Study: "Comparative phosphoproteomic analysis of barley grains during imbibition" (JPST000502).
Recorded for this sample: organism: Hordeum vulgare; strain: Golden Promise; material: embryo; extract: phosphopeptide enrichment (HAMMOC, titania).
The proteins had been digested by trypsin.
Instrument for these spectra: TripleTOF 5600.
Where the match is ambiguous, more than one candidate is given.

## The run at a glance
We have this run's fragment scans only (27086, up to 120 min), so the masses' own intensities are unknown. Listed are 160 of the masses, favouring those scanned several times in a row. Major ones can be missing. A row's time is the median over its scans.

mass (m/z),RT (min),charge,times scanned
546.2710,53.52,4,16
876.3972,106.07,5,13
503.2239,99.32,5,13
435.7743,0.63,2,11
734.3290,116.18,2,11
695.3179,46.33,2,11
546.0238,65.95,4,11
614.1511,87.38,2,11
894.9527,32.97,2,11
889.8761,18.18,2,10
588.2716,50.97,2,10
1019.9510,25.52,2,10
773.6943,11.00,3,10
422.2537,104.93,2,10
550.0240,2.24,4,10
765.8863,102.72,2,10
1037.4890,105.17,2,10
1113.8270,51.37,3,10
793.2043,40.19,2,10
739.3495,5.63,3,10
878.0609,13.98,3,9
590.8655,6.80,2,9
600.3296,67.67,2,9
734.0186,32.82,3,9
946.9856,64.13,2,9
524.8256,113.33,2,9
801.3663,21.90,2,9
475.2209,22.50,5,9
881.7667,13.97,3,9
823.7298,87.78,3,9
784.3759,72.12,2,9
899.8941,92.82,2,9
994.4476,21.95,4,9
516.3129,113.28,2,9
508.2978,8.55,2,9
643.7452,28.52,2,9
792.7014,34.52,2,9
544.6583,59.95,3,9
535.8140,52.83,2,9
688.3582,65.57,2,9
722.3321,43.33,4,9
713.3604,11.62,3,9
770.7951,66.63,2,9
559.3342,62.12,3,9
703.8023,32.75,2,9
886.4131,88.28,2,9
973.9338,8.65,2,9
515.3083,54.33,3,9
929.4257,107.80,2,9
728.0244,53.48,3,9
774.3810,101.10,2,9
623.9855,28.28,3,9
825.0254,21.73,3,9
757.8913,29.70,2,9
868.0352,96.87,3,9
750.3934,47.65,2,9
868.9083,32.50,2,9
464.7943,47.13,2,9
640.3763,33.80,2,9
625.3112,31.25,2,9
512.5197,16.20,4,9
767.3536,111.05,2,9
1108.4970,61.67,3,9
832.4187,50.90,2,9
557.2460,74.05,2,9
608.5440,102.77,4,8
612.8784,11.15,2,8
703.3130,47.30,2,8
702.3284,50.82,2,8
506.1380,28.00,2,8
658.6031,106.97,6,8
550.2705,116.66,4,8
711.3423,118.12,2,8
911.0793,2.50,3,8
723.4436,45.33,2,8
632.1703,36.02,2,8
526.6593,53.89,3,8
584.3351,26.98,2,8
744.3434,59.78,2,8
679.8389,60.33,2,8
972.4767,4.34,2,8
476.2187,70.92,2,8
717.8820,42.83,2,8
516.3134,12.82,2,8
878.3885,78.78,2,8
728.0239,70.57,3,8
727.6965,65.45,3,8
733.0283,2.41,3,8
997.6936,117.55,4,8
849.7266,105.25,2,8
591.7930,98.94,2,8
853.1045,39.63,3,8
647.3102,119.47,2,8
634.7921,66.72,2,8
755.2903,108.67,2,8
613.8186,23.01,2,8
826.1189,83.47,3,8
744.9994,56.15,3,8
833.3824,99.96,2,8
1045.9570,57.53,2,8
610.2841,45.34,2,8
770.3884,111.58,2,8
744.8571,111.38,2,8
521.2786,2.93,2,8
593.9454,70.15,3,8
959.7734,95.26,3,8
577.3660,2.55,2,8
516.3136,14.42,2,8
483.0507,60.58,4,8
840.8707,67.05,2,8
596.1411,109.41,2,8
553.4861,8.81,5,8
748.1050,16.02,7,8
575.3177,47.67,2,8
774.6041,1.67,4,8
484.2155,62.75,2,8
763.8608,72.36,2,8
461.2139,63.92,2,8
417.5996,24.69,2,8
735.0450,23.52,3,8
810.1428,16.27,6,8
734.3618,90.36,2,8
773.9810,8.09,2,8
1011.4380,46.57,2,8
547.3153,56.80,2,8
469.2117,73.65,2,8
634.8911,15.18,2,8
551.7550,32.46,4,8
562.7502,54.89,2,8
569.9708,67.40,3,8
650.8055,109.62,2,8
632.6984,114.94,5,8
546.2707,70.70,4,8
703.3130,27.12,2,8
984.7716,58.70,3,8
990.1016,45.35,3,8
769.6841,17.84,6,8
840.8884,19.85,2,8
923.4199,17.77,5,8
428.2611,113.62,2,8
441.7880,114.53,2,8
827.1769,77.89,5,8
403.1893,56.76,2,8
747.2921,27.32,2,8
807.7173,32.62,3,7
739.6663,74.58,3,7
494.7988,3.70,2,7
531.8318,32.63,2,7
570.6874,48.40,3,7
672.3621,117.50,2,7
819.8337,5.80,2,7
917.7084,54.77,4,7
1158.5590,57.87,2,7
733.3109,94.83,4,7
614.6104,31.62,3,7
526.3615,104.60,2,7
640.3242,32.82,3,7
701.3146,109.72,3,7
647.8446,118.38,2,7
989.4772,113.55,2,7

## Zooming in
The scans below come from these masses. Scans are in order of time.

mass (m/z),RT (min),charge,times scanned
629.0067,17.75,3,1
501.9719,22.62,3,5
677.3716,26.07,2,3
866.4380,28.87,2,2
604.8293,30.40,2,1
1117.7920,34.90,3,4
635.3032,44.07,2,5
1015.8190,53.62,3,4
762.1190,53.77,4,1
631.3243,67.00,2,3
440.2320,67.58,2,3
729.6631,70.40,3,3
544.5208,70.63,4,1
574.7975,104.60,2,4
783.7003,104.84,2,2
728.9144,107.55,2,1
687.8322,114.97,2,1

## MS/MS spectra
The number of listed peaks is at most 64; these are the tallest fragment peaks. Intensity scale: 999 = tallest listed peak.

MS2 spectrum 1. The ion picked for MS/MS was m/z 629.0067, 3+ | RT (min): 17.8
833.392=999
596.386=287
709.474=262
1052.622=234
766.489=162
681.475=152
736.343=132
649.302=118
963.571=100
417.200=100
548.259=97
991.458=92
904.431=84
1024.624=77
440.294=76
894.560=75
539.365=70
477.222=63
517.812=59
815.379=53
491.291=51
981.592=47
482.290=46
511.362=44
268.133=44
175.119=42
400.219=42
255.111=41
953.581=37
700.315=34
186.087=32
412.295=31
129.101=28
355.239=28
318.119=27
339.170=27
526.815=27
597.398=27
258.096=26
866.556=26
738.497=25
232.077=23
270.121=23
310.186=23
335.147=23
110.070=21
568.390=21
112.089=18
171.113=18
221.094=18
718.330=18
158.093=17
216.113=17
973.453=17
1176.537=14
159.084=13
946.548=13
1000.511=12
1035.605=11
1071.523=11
Possible identities:
#1 RVALVGLGQSAPSTAAAC[+57.0215]R [0.99]
Peak identities: 158.093 y1-NH3+, 171.113 internal VA, 175.119 y1+, 186.087 internal GQ, 310.186 b3-NH3+, 318.119 y2-NH3+, 335.147 y2+, 355.239 b7++, 417.200 y8++, 440.294 b4+, 477.222 y4+, 482.290 b10-H2O++, 491.291 b10++, 517.812 b11-H2O++, 526.815 b11++, 539.365 b5+, 548.259 y5+, 568.390 a6+, 596.386 b6+, 649.302 y6+, 681.475 a7+, 709.474 b7+, 718.330 y7-H2O+, 736.343 y7+, 738.497 a8+, 766.489 b8+, 815.379 y8-H2O+, 833.392 y8+, 866.556 a9+, 894.560 b9+, 904.431 y9+, 953.581 a10+, 963.571 b10-H2O+, 973.453 y10-H2O+, 981.592 b10+, 991.458 y10+, 1024.624 a11+, 1035.605 b11-NH3+, 1052.622 b11+, 1176.537 y12+

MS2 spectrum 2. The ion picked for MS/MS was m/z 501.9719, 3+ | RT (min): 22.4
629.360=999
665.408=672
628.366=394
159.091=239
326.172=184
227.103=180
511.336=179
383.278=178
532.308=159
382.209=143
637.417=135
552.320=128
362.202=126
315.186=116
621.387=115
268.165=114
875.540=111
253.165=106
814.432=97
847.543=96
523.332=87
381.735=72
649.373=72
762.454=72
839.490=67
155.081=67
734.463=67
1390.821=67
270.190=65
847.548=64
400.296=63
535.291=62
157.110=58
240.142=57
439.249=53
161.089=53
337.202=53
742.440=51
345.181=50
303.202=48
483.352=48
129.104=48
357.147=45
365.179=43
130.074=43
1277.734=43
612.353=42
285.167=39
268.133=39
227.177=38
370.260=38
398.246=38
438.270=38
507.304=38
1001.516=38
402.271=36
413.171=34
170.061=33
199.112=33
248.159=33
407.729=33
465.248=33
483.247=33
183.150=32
Possible identities:
#1 ILRQPGPLPGLNTK [0.99]
Peak identities: 155.081 internal PG, 227.177 b2+, 248.159 y2+, 268.165 internal GPL, 270.190 internal LR, 285.167 internal RQ, 315.186 y6++, 345.181 y3-NH3+, 362.202 y3+, 381.735 b7++, 382.209 internal PGLN, 383.278 b3+, 438.270 b8++, 511.336 b4+, 532.308 y5+, 552.320 y11-H2O++, 629.360 y6+, 637.417 a6+, 665.408 b6+, 734.463 a7+, 742.440 y7+, 762.454 b7+, 839.490 y8+, 847.548 a8+, 875.540 b8+, 1277.734 y12+, 1390.821 y13+

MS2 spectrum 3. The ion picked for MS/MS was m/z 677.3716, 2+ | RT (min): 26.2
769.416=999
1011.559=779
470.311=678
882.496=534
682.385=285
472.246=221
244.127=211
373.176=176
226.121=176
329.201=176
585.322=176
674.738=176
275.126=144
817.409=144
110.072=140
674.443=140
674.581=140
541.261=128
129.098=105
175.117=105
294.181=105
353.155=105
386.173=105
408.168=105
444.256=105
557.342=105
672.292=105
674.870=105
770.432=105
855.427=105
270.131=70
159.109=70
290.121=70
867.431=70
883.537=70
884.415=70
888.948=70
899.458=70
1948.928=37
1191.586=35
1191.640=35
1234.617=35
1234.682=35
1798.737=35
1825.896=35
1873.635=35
Possible identities:
#1 VSGVEISPDPVVR [0.99]
Peak identities: 175.117 y1+, 226.121 b3-H2O+, 244.127 b3+, 470.311 y4+, 472.246 b5+, 585.322 b6+, 682.385 y6+, 769.416 b8+, 882.496 y8+, 1011.559 y9+

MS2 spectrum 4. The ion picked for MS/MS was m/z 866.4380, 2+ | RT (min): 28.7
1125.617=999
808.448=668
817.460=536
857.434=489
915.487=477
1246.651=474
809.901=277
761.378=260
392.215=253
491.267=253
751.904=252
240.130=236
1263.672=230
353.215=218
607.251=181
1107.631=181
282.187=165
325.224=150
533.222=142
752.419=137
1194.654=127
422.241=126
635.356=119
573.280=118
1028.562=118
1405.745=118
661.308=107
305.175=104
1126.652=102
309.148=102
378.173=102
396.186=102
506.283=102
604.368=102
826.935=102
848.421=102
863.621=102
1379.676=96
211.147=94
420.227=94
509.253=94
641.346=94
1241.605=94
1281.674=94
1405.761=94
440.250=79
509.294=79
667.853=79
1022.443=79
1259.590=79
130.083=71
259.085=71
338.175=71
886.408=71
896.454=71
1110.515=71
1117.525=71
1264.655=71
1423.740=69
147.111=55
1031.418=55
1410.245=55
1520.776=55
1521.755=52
Possible identities:
#1 LPAASS[+79.9663]PLSSHLVSSAK [0.50]
#2 LPAASS[+79.9663]PISSHIVSSAK [0.50]
Peak identities for the first candidate: 147.111 y1+, 211.147 b2+, 325.224 a4+, 353.215 b4+, 392.215 y4+, 422.241 b5-H2O+, 440.250 b5+, 506.283 y10-NH3++, 604.368 y6+, 607.251 b6+, 635.356 internal PLSSHL, 641.346 y13-H3PO4++, 761.378 y15++, 809.901 y16++, 817.460 precursor-H3PO4++, 857.434 precursor-H2O++, 886.408 b9-H2O+, 915.487 y9+, 1028.562 y10+, 1107.631 y11-H2O+, 1110.515 b11-H2O+, 1125.617 y11+, 1194.654 y12-H3PO4+, 1241.605 b12+, 1281.674 y13-H3PO4+, 1379.676 y13+, 1423.740 y15-H3PO4+, 1521.755 y15+

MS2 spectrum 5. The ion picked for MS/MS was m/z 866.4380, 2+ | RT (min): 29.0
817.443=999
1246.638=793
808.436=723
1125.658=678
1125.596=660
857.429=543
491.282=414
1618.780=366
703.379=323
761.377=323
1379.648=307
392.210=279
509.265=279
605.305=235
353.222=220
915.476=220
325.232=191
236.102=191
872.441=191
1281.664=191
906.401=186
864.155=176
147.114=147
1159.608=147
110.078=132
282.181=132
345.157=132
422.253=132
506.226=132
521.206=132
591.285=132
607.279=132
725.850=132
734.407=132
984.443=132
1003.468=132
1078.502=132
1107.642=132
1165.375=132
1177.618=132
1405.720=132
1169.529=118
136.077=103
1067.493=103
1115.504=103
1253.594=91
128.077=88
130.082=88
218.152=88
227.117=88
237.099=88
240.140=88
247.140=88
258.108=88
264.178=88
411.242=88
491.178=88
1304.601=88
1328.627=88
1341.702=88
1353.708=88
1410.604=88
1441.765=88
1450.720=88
Possible identities:
#1 LPAASS[+79.9663]PLSSHLVSSAK [0.70]
#2 LPAAS[+79.9663]SPLSSHLVSSAK [0.10]
#3 LPAAS[+79.9663]SPISSHIVSSAK [0.10]
Peak identities for the first candidate: 147.114 y1+, 218.152 y2+, 282.181 b3+, 353.222 b4+, 392.210 y4+, 491.282 y5+, 509.265 b6-H3PO4+, 725.850 y14++, 761.377 y15++, 817.443 precursor-H3PO4++, 857.429 precursor-H2O++, 915.476 y9+, 1281.664 y13-H3PO4+, 1379.648 y13+, 1450.720 y14+, 1618.780 y16+

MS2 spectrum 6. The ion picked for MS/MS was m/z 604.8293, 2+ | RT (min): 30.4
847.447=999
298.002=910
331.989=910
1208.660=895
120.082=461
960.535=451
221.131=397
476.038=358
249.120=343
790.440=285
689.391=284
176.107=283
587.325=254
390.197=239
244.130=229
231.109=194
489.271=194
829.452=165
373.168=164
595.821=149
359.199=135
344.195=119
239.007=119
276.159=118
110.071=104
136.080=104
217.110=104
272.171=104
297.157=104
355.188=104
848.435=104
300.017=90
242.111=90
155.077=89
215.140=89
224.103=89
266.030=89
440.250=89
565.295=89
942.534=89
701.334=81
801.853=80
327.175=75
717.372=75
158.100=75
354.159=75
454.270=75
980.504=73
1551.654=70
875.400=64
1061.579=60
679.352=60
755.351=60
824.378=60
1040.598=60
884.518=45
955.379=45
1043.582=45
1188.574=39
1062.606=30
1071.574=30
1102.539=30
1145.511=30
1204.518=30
Possible identities:
#1 FTIGTSIVNEK [0.85]
#2 other [0.15]
Peak identities: 120.082 imm. F, 215.140 internal TI, 221.131 a2+, 231.109 b2-H2O+, 249.120 b2+, 276.159 y2+, 344.195 b3-H2O+, 373.168 y3-NH3+, 390.197 y3+, 489.271 y4+, 595.821 precursor-H2O++, 689.391 y6+, 790.440 y7+, 829.452 y8-H2O+, 847.447 y8+, 942.534 y9-H2O+, 960.535 y9+, 1043.582 y10-H2O+, 1061.579 y10+

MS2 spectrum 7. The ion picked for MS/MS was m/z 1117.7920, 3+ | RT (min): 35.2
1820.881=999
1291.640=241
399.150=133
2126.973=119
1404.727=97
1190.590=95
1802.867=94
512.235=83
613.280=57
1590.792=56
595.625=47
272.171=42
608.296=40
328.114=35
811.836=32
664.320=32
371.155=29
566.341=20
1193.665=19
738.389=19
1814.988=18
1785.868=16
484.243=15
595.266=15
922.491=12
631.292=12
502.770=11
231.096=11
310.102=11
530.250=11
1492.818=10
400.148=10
Possible identities: no confident match

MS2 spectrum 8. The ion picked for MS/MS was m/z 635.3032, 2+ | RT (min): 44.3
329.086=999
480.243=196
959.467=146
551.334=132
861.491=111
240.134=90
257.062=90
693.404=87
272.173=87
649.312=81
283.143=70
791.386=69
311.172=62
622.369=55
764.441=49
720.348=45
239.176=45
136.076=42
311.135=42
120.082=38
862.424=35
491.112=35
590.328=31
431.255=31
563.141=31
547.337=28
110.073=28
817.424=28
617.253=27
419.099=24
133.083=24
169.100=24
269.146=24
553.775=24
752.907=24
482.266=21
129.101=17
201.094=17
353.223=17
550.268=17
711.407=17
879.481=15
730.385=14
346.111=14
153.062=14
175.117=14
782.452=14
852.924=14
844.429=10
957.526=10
Possible identities:
#1 YFPAAAPLS[+79.9663]PR [0.99]
Peak identities: 120.082 imm. F, 136.076 imm. Y, 175.117 y1+, 240.134 internal PAA, 272.173 y2+, 283.143 a2+, 311.135 b2+, 311.172 internal PAAA, 353.223 internal AAPL, 431.255 y9-H3PO4++, 480.243 y9++, 550.268 b5+, 551.334 y5-H3PO4+, 553.775 y10++, 622.369 y6-H3PO4+, 649.312 y5+, 693.404 y7-H3PO4+, 720.348 y6+, 764.441 y8-H3PO4+, 791.386 y7+, 861.491 y9-H3PO4+, 862.424 y8+, 959.467 y9+

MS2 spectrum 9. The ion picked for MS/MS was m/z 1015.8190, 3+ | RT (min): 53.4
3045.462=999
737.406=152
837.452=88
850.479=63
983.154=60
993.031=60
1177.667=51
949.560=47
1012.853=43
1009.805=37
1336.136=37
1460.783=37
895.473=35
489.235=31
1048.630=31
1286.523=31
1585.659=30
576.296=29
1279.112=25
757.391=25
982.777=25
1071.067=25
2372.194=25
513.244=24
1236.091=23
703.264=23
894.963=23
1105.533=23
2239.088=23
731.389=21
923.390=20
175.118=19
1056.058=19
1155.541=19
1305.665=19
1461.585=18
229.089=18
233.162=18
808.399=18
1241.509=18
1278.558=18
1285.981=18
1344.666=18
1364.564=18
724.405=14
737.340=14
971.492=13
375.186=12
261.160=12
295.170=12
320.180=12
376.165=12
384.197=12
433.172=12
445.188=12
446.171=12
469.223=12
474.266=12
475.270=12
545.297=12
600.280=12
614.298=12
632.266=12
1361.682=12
Possible identities:
#1 IFNNSSGSSS[+79.9663]PVDGRPADEVVLPNTLHR [0.70]
#2 IFNNSSGSS[+79.9663]SPVDGRPADEVVLPNTLHR [0.20]
Peak identities for the first candidate: 175.118 y1+, 233.162 a2+, 261.160 b2+, 737.406 y6+, 837.452 y15++, 850.479 y7+, 894.963 y16++, 949.560 y8+, 983.154 precursor-H3PO4+++, 993.031 y18++, 1009.805 precursor-H2O+++, 1048.630 y9+, 1071.067 y20-H3PO4++, 1177.667 y10+, 1279.112 y24++, 1336.136 y25++, 1460.783 y13+, 1585.659 b15+, 2239.088 y20+, 2372.194 y23-H3PO4+

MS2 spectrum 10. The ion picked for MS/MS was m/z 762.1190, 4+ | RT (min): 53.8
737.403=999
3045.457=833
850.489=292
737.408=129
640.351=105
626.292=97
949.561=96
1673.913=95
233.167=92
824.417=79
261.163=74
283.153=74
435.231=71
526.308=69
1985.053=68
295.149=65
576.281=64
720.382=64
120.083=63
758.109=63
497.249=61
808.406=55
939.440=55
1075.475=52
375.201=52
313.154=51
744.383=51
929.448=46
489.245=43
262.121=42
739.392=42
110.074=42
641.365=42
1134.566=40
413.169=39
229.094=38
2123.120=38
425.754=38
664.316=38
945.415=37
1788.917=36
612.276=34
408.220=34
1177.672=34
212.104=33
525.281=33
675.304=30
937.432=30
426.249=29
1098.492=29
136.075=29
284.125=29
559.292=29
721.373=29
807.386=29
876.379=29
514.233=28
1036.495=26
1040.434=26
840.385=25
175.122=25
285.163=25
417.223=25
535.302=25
Possible identities:
#1 IFNNSSGSSS[+79.9663]PVDGRPADEVVLPNTLHR [0.55]
#2 IFNNSS[+79.9663]GSSSPVDGRPADEVVLPNTLHR [0.15]
#3 IFNNSSGS[+79.9663]SSPVDGRPADEVVLPNTLHR [0.15]
#4 IFNNSSGSS[+79.9663]SPVDGRPADEVVLPNTLHR [0.15]
Peak identities for the first candidate: 110.074 imm. H, 120.083 imm. F, 175.122 y1+, 212.104 internal PN, 229.094 internal NN, 233.167 a2+, 261.163 b2+, 262.121 internal FN, 284.125 internal PAD, 295.149 y2-NH3+, 375.201 b3+, 413.169 internal PADE, 425.754 y7++, 489.245 b4+, 525.281 internal PVDGR, 526.308 y4+, 576.281 b5+, 640.351 y5+, 720.382 y6-NH3+, 737.403 y6+, 850.489 y7+, 876.379 b9-H2O+, 949.561 y8+, 1040.434 b20-NH3++, 1098.492 b21++, 1177.672 y10+, 1673.913 y15+, 1788.917 y16+, 1985.053 y18+, 3045.457 precursor+

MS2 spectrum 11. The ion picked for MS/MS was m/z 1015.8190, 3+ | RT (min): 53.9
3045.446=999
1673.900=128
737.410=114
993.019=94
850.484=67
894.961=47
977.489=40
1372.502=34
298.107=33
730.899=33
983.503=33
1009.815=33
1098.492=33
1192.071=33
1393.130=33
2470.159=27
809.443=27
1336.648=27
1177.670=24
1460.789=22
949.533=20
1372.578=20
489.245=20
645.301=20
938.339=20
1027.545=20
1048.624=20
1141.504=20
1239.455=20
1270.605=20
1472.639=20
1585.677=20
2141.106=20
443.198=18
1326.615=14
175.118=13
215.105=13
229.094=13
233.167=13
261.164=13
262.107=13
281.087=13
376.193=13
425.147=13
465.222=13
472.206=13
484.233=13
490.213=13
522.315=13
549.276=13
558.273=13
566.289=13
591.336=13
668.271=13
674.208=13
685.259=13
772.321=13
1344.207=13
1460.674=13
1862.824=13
Possible identities:
#1 IFNNSSGSSS[+79.9663]PVDGRPADEVVLPNTLHR [0.95]
Peak identities: 175.118 y1+, 233.167 a2+, 261.164 b2+, 489.245 b4+, 558.273 b5-H2O+, 645.301 b6-H2O+, 730.899 y13++, 737.410 y6+, 850.484 y7+, 894.961 y16++, 993.019 y18++, 1009.815 precursor-H2O+++, 1027.545 y19-H3PO4++, 1048.624 y9+, 1098.492 b21++, 1177.670 y10+, 1192.071 y22++, 1270.605 y24-NH3++, 1393.130 y26++, 1460.789 y13+, 1585.677 b15+, 1673.900 y15+, 2141.106 y20-H3PO4+, 2470.159 y23+, 3045.446 precursor+

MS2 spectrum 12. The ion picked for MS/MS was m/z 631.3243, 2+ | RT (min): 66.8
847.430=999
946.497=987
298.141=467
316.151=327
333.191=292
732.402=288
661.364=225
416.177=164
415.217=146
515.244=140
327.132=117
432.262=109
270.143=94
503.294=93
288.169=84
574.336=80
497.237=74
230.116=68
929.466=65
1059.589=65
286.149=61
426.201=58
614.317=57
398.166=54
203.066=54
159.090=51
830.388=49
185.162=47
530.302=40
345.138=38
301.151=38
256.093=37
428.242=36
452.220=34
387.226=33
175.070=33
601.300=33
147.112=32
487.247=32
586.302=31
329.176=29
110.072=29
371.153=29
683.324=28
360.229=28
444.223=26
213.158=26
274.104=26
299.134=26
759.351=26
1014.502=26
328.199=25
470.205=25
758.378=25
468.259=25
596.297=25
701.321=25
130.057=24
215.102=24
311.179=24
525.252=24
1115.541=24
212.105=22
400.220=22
Possible identities:
#1 DSIVDASAAVWK [0.99]
Peak identities: 147.112 y1+, 159.090 imm. W, 175.070 a2+, 203.066 b2+, 213.158 internal IV, 215.102 internal VD, 256.093 internal DAS-H2O, 274.104 internal DAS, 298.141 b3-H2O+, 301.151 internal ASAA, 316.151 b3+, 333.191 y2+, 345.138 internal DASA, 387.226 a4+, 415.217 b4+, 432.262 y3+, 503.294 y4+, 530.302 y10++, 574.336 y5+, 661.364 y6+, 732.402 y7+, 759.351 b8+, 830.388 b9+, 847.430 y8+, 929.466 b10+, 946.497 y9+, 1059.589 y10+, 1115.541 b11+

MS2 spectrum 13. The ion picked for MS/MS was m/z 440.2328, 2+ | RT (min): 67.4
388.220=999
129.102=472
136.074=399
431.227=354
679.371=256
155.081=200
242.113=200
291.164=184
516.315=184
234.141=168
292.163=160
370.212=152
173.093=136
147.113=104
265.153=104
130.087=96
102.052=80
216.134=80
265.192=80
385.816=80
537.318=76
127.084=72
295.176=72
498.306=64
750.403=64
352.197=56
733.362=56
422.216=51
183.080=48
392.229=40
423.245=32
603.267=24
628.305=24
Possible identities:
#1 EAYKPGSK [0.99]
Peak identities: 129.102 y1-H2O+, 130.087 y1-NH3+, 136.074 imm. Y, 147.113 y1+, 155.081 internal PG, 173.093 a2+, 183.080 b2-H2O+, 216.134 y2-H2O+, 234.141 y2+, 242.113 internal PGS, 291.164 y3+, 292.163 internal YK, 370.212 y4-H2O+, 388.220 y4+, 431.227 precursor-H2O++, 498.306 y5-H2O+, 516.315 y5+, 628.305 b6-H2O+, 679.371 y6+, 733.362 b7+, 750.403 y7+

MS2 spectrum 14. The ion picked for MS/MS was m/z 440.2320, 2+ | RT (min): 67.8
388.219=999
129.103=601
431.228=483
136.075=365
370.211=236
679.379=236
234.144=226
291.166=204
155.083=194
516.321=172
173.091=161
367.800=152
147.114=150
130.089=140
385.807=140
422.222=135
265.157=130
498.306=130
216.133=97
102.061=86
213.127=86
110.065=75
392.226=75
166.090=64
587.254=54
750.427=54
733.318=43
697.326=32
The same precursor as scan 13 and at about the same time. Shared peaks include scan 13's y1+, y2+, y3+, y4+, y5+ and y6+.
Possible identities:
#1 EAYKPGSK [0.99]
Peak identities: 129.103 y1-H2O+, 130.089 y1-NH3+, 136.075 imm. Y, 147.114 y1+, 155.083 internal PG, 173.091 a2+, 216.133 y2-H2O+, 234.144 y2+, 291.166 y3+, 370.211 y4-H2O+, 388.219 y4+, 431.228 precursor-H2O++, 498.306 y5-H2O+, 516.321 y5+, 679.379 y6+, 750.427 y7+

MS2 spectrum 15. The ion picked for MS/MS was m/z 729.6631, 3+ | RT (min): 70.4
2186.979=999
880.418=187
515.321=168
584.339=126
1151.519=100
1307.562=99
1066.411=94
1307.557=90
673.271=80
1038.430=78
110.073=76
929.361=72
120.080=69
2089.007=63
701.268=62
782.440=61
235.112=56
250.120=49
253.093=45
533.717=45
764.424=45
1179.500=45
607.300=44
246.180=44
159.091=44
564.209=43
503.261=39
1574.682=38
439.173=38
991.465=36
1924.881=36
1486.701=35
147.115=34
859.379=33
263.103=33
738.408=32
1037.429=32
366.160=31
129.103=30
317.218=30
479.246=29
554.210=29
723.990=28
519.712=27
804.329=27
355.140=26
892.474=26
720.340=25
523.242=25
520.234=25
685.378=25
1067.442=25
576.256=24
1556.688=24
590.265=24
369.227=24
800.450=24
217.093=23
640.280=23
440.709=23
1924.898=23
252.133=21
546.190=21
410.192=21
Possible identities:
#1 FDWDHPMHLQPTS[+79.9663]PTAVK [0.95]
Peak identities: 110.073 imm. H, 120.080 imm. F, 129.103 y1-H2O+, 147.115 y1+, 159.091 imm. W, 235.112 a2+, 246.180 y2+, 253.093 internal DH, 263.103 b2+, 317.218 y3+, 366.160 internal HPM, 439.173 internal WDH, 440.709 y8++, 479.246 internal PMHL, 515.321 y5+, 533.717 b8++, 546.190 b4-H2O+, 564.209 b4+, 584.339 y6-H3PO4+, 590.265 b9++, 607.300 internal PMHLQ, 673.271 a5+, 685.378 y7-H3PO4+, 701.268 b5+, 723.990 precursor-NH3+++, 782.440 y8-H3PO4+, 880.418 y8+, 929.361 b7+, 991.465 y9-NH3+, 1038.430 a8+, 1066.411 b8+, 1179.500 b9+, 1307.562 b10+, 1486.701 y13+, 1574.682 b13-H3PO4+, 1924.881 y16+, 2186.979 precursor+

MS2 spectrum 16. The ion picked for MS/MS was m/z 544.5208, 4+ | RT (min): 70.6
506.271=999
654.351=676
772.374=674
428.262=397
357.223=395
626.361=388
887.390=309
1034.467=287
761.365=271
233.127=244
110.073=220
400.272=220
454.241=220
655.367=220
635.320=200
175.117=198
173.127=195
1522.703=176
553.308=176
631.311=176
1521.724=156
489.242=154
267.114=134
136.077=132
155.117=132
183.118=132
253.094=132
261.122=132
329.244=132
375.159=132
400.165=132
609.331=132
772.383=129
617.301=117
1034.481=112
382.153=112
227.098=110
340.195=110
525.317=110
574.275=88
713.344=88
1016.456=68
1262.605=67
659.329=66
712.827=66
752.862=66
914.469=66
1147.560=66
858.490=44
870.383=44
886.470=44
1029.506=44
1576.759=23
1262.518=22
Possible identities:
#1 TVRAPEPYNLFDHEPSFR [0.99]
Peak identities: 110.073 imm. H, 136.077 imm. Y, 173.127 a2+, 175.117 y1+, 233.127 internal PY-CO, 253.094 internal DH, 261.122 internal PY, 340.195 b3-NH3+, 357.223 b3+, 428.262 b4+, 454.241 internal RAPE, 489.242 y4-NH3+, 506.271 y4+, 525.317 b5+, 574.275 y9++, 617.301 y5-H2O+, 626.361 a6+, 631.311 y10++, 635.320 y5+, 654.351 b6+, 712.827 y11++, 761.365 y12++, 772.374 y6+, 870.383 y7-NH3+, 887.390 y7+, 914.469 b8+, 1016.456 y8-H2O+, 1034.467 y8+, 1147.560 y9+, 1521.724 y12+

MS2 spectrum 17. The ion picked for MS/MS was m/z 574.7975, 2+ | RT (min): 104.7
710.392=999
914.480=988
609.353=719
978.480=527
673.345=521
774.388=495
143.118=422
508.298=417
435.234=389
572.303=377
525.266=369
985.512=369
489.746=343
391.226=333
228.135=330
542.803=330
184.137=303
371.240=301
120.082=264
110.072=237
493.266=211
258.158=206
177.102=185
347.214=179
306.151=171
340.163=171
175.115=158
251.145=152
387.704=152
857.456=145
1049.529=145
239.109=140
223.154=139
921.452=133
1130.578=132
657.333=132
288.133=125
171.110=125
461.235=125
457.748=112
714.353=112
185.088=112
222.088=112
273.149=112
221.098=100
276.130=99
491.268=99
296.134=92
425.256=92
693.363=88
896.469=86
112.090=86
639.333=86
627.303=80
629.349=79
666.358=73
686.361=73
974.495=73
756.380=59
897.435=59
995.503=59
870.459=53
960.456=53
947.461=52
Possible identities:
#1 VAGFTTHLM[+15.9949]R [0.99]
Peak identities: 110.072 imm. H, 120.082 imm. F, 143.118 a2+, 171.110 b2+, 228.135 b3+, 258.158 y2-CH4SO+, 340.163 internal TTH, 371.240 y3-CH4SO+, 387.704 y6++, 435.234 y3+, 457.748 y8-CH4SO++, 461.235 y7++, 489.746 y8++, 493.266 y9-CH4SO++, 508.298 y4-CH4SO+, 525.266 y9++, 542.803 precursor-CH4SO++, 572.303 y4+, 673.345 y5+, 686.361 a7+, 710.392 y6-CH4SO+, 714.353 b7+, 756.380 y6-H2O+, 774.388 y6+, 914.480 y8-CH4SO+, 921.452 y7+, 960.456 y8-H2O+, 974.495 b9+, 978.480 y8+, 1049.529 y9+

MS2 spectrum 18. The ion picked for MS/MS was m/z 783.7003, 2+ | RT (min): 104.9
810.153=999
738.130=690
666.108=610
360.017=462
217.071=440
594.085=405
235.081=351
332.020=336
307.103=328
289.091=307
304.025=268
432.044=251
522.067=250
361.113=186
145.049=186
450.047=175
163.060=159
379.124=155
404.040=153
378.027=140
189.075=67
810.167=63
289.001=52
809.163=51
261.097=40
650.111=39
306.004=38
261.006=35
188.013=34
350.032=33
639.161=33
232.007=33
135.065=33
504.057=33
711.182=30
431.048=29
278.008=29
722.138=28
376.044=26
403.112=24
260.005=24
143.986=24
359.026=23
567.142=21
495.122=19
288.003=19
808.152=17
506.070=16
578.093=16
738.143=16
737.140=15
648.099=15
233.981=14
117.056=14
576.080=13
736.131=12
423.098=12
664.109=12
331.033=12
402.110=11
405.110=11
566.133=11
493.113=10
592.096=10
Possible identities: no peptide assigned

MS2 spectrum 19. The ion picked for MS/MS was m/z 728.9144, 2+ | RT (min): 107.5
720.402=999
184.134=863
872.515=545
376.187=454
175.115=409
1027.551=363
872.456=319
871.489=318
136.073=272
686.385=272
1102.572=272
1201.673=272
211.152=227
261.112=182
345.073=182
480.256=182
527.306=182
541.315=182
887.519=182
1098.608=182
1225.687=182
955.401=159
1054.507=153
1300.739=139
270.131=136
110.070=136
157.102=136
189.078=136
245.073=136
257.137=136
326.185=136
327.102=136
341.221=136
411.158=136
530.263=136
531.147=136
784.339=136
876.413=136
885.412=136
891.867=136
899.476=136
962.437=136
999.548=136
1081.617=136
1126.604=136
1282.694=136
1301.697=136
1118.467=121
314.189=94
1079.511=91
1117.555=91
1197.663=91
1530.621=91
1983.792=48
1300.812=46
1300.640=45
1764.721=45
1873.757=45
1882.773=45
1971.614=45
Possible identities:
#1 RVVTESVAGQVVGR [0.99]
Peak identities: 175.115 y1+, 541.315 y5-NH3+, 686.385 y7+, 720.402 precursor-NH3++, 871.489 a9+, 899.476 b9+, 999.548 a10+, 1027.551 b10+, 1102.572 y11+, 1126.604 b11+, 1201.673 y12+, 1225.687 b12+, 1282.694 b13+, 1300.739 y13+

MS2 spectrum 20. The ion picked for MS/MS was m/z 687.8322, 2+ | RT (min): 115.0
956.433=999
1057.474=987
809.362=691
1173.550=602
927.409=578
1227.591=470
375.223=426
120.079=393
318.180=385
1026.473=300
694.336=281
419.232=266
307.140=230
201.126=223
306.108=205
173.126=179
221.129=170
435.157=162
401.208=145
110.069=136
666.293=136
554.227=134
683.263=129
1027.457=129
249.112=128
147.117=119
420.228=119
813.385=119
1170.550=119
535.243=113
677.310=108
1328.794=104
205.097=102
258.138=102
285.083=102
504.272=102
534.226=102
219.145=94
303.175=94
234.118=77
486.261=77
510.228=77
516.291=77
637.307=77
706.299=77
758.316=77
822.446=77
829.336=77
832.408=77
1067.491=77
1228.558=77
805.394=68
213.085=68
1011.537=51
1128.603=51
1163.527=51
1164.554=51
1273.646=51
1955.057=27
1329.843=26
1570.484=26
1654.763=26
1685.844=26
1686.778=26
Possible identities:
#1 FGLTFDW[+3.9949]EVEK [0.90]
Peak identities: 120.079 imm. F, 205.097 b2+, 306.108 internal DW[+3.9949], 318.180 b3+, 375.223 y3+, 419.232 b4+, 486.261 y4-H2O+, 504.272 y4+, 554.227 internal TFDW[+3.9949], 677.310 y5-NH3+, 694.336 y5+, 809.362 y6+, 956.433 y7+, 1057.474 y8+, 1170.550 y9+, 1227.591 y10+, 1228.558 b10+

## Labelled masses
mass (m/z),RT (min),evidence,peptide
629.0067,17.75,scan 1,RVALVGLGQSAPSTAAAC[+57.0215]R
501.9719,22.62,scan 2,ILRQPGPLPGLNTK
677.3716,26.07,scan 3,VSGVEISPDPVVR
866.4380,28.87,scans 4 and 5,LPAASS[+79.9663]PLSSHLVSSAK (site uncertain)
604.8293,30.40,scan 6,FTIGTSIVNEK
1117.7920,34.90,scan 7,unknown
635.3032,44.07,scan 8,YFPAAAPLS[+79.9663]PR
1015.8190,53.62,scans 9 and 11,IFNNSSGSSS[+79.9663]PVDGRPADEVVLPNTLHR
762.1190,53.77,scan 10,IFNNSSGSSS[+79.9663]PVDGRPADEVVLPNTLHR (site uncertain)
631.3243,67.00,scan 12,DSIVDASAAVWK
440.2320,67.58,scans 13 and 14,EAYKPGSK
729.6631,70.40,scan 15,FDWDHPMHLQPTS[+79.9663]PTAVK
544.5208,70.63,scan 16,TVRAPEPYNLFDHEPSFR
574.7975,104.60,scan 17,VAGFTTHLM[+15.9949]R
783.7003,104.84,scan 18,unknown
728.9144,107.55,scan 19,RVVTESVAGQVVGR
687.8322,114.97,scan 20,FGLTFDW[+3.9949]EVEK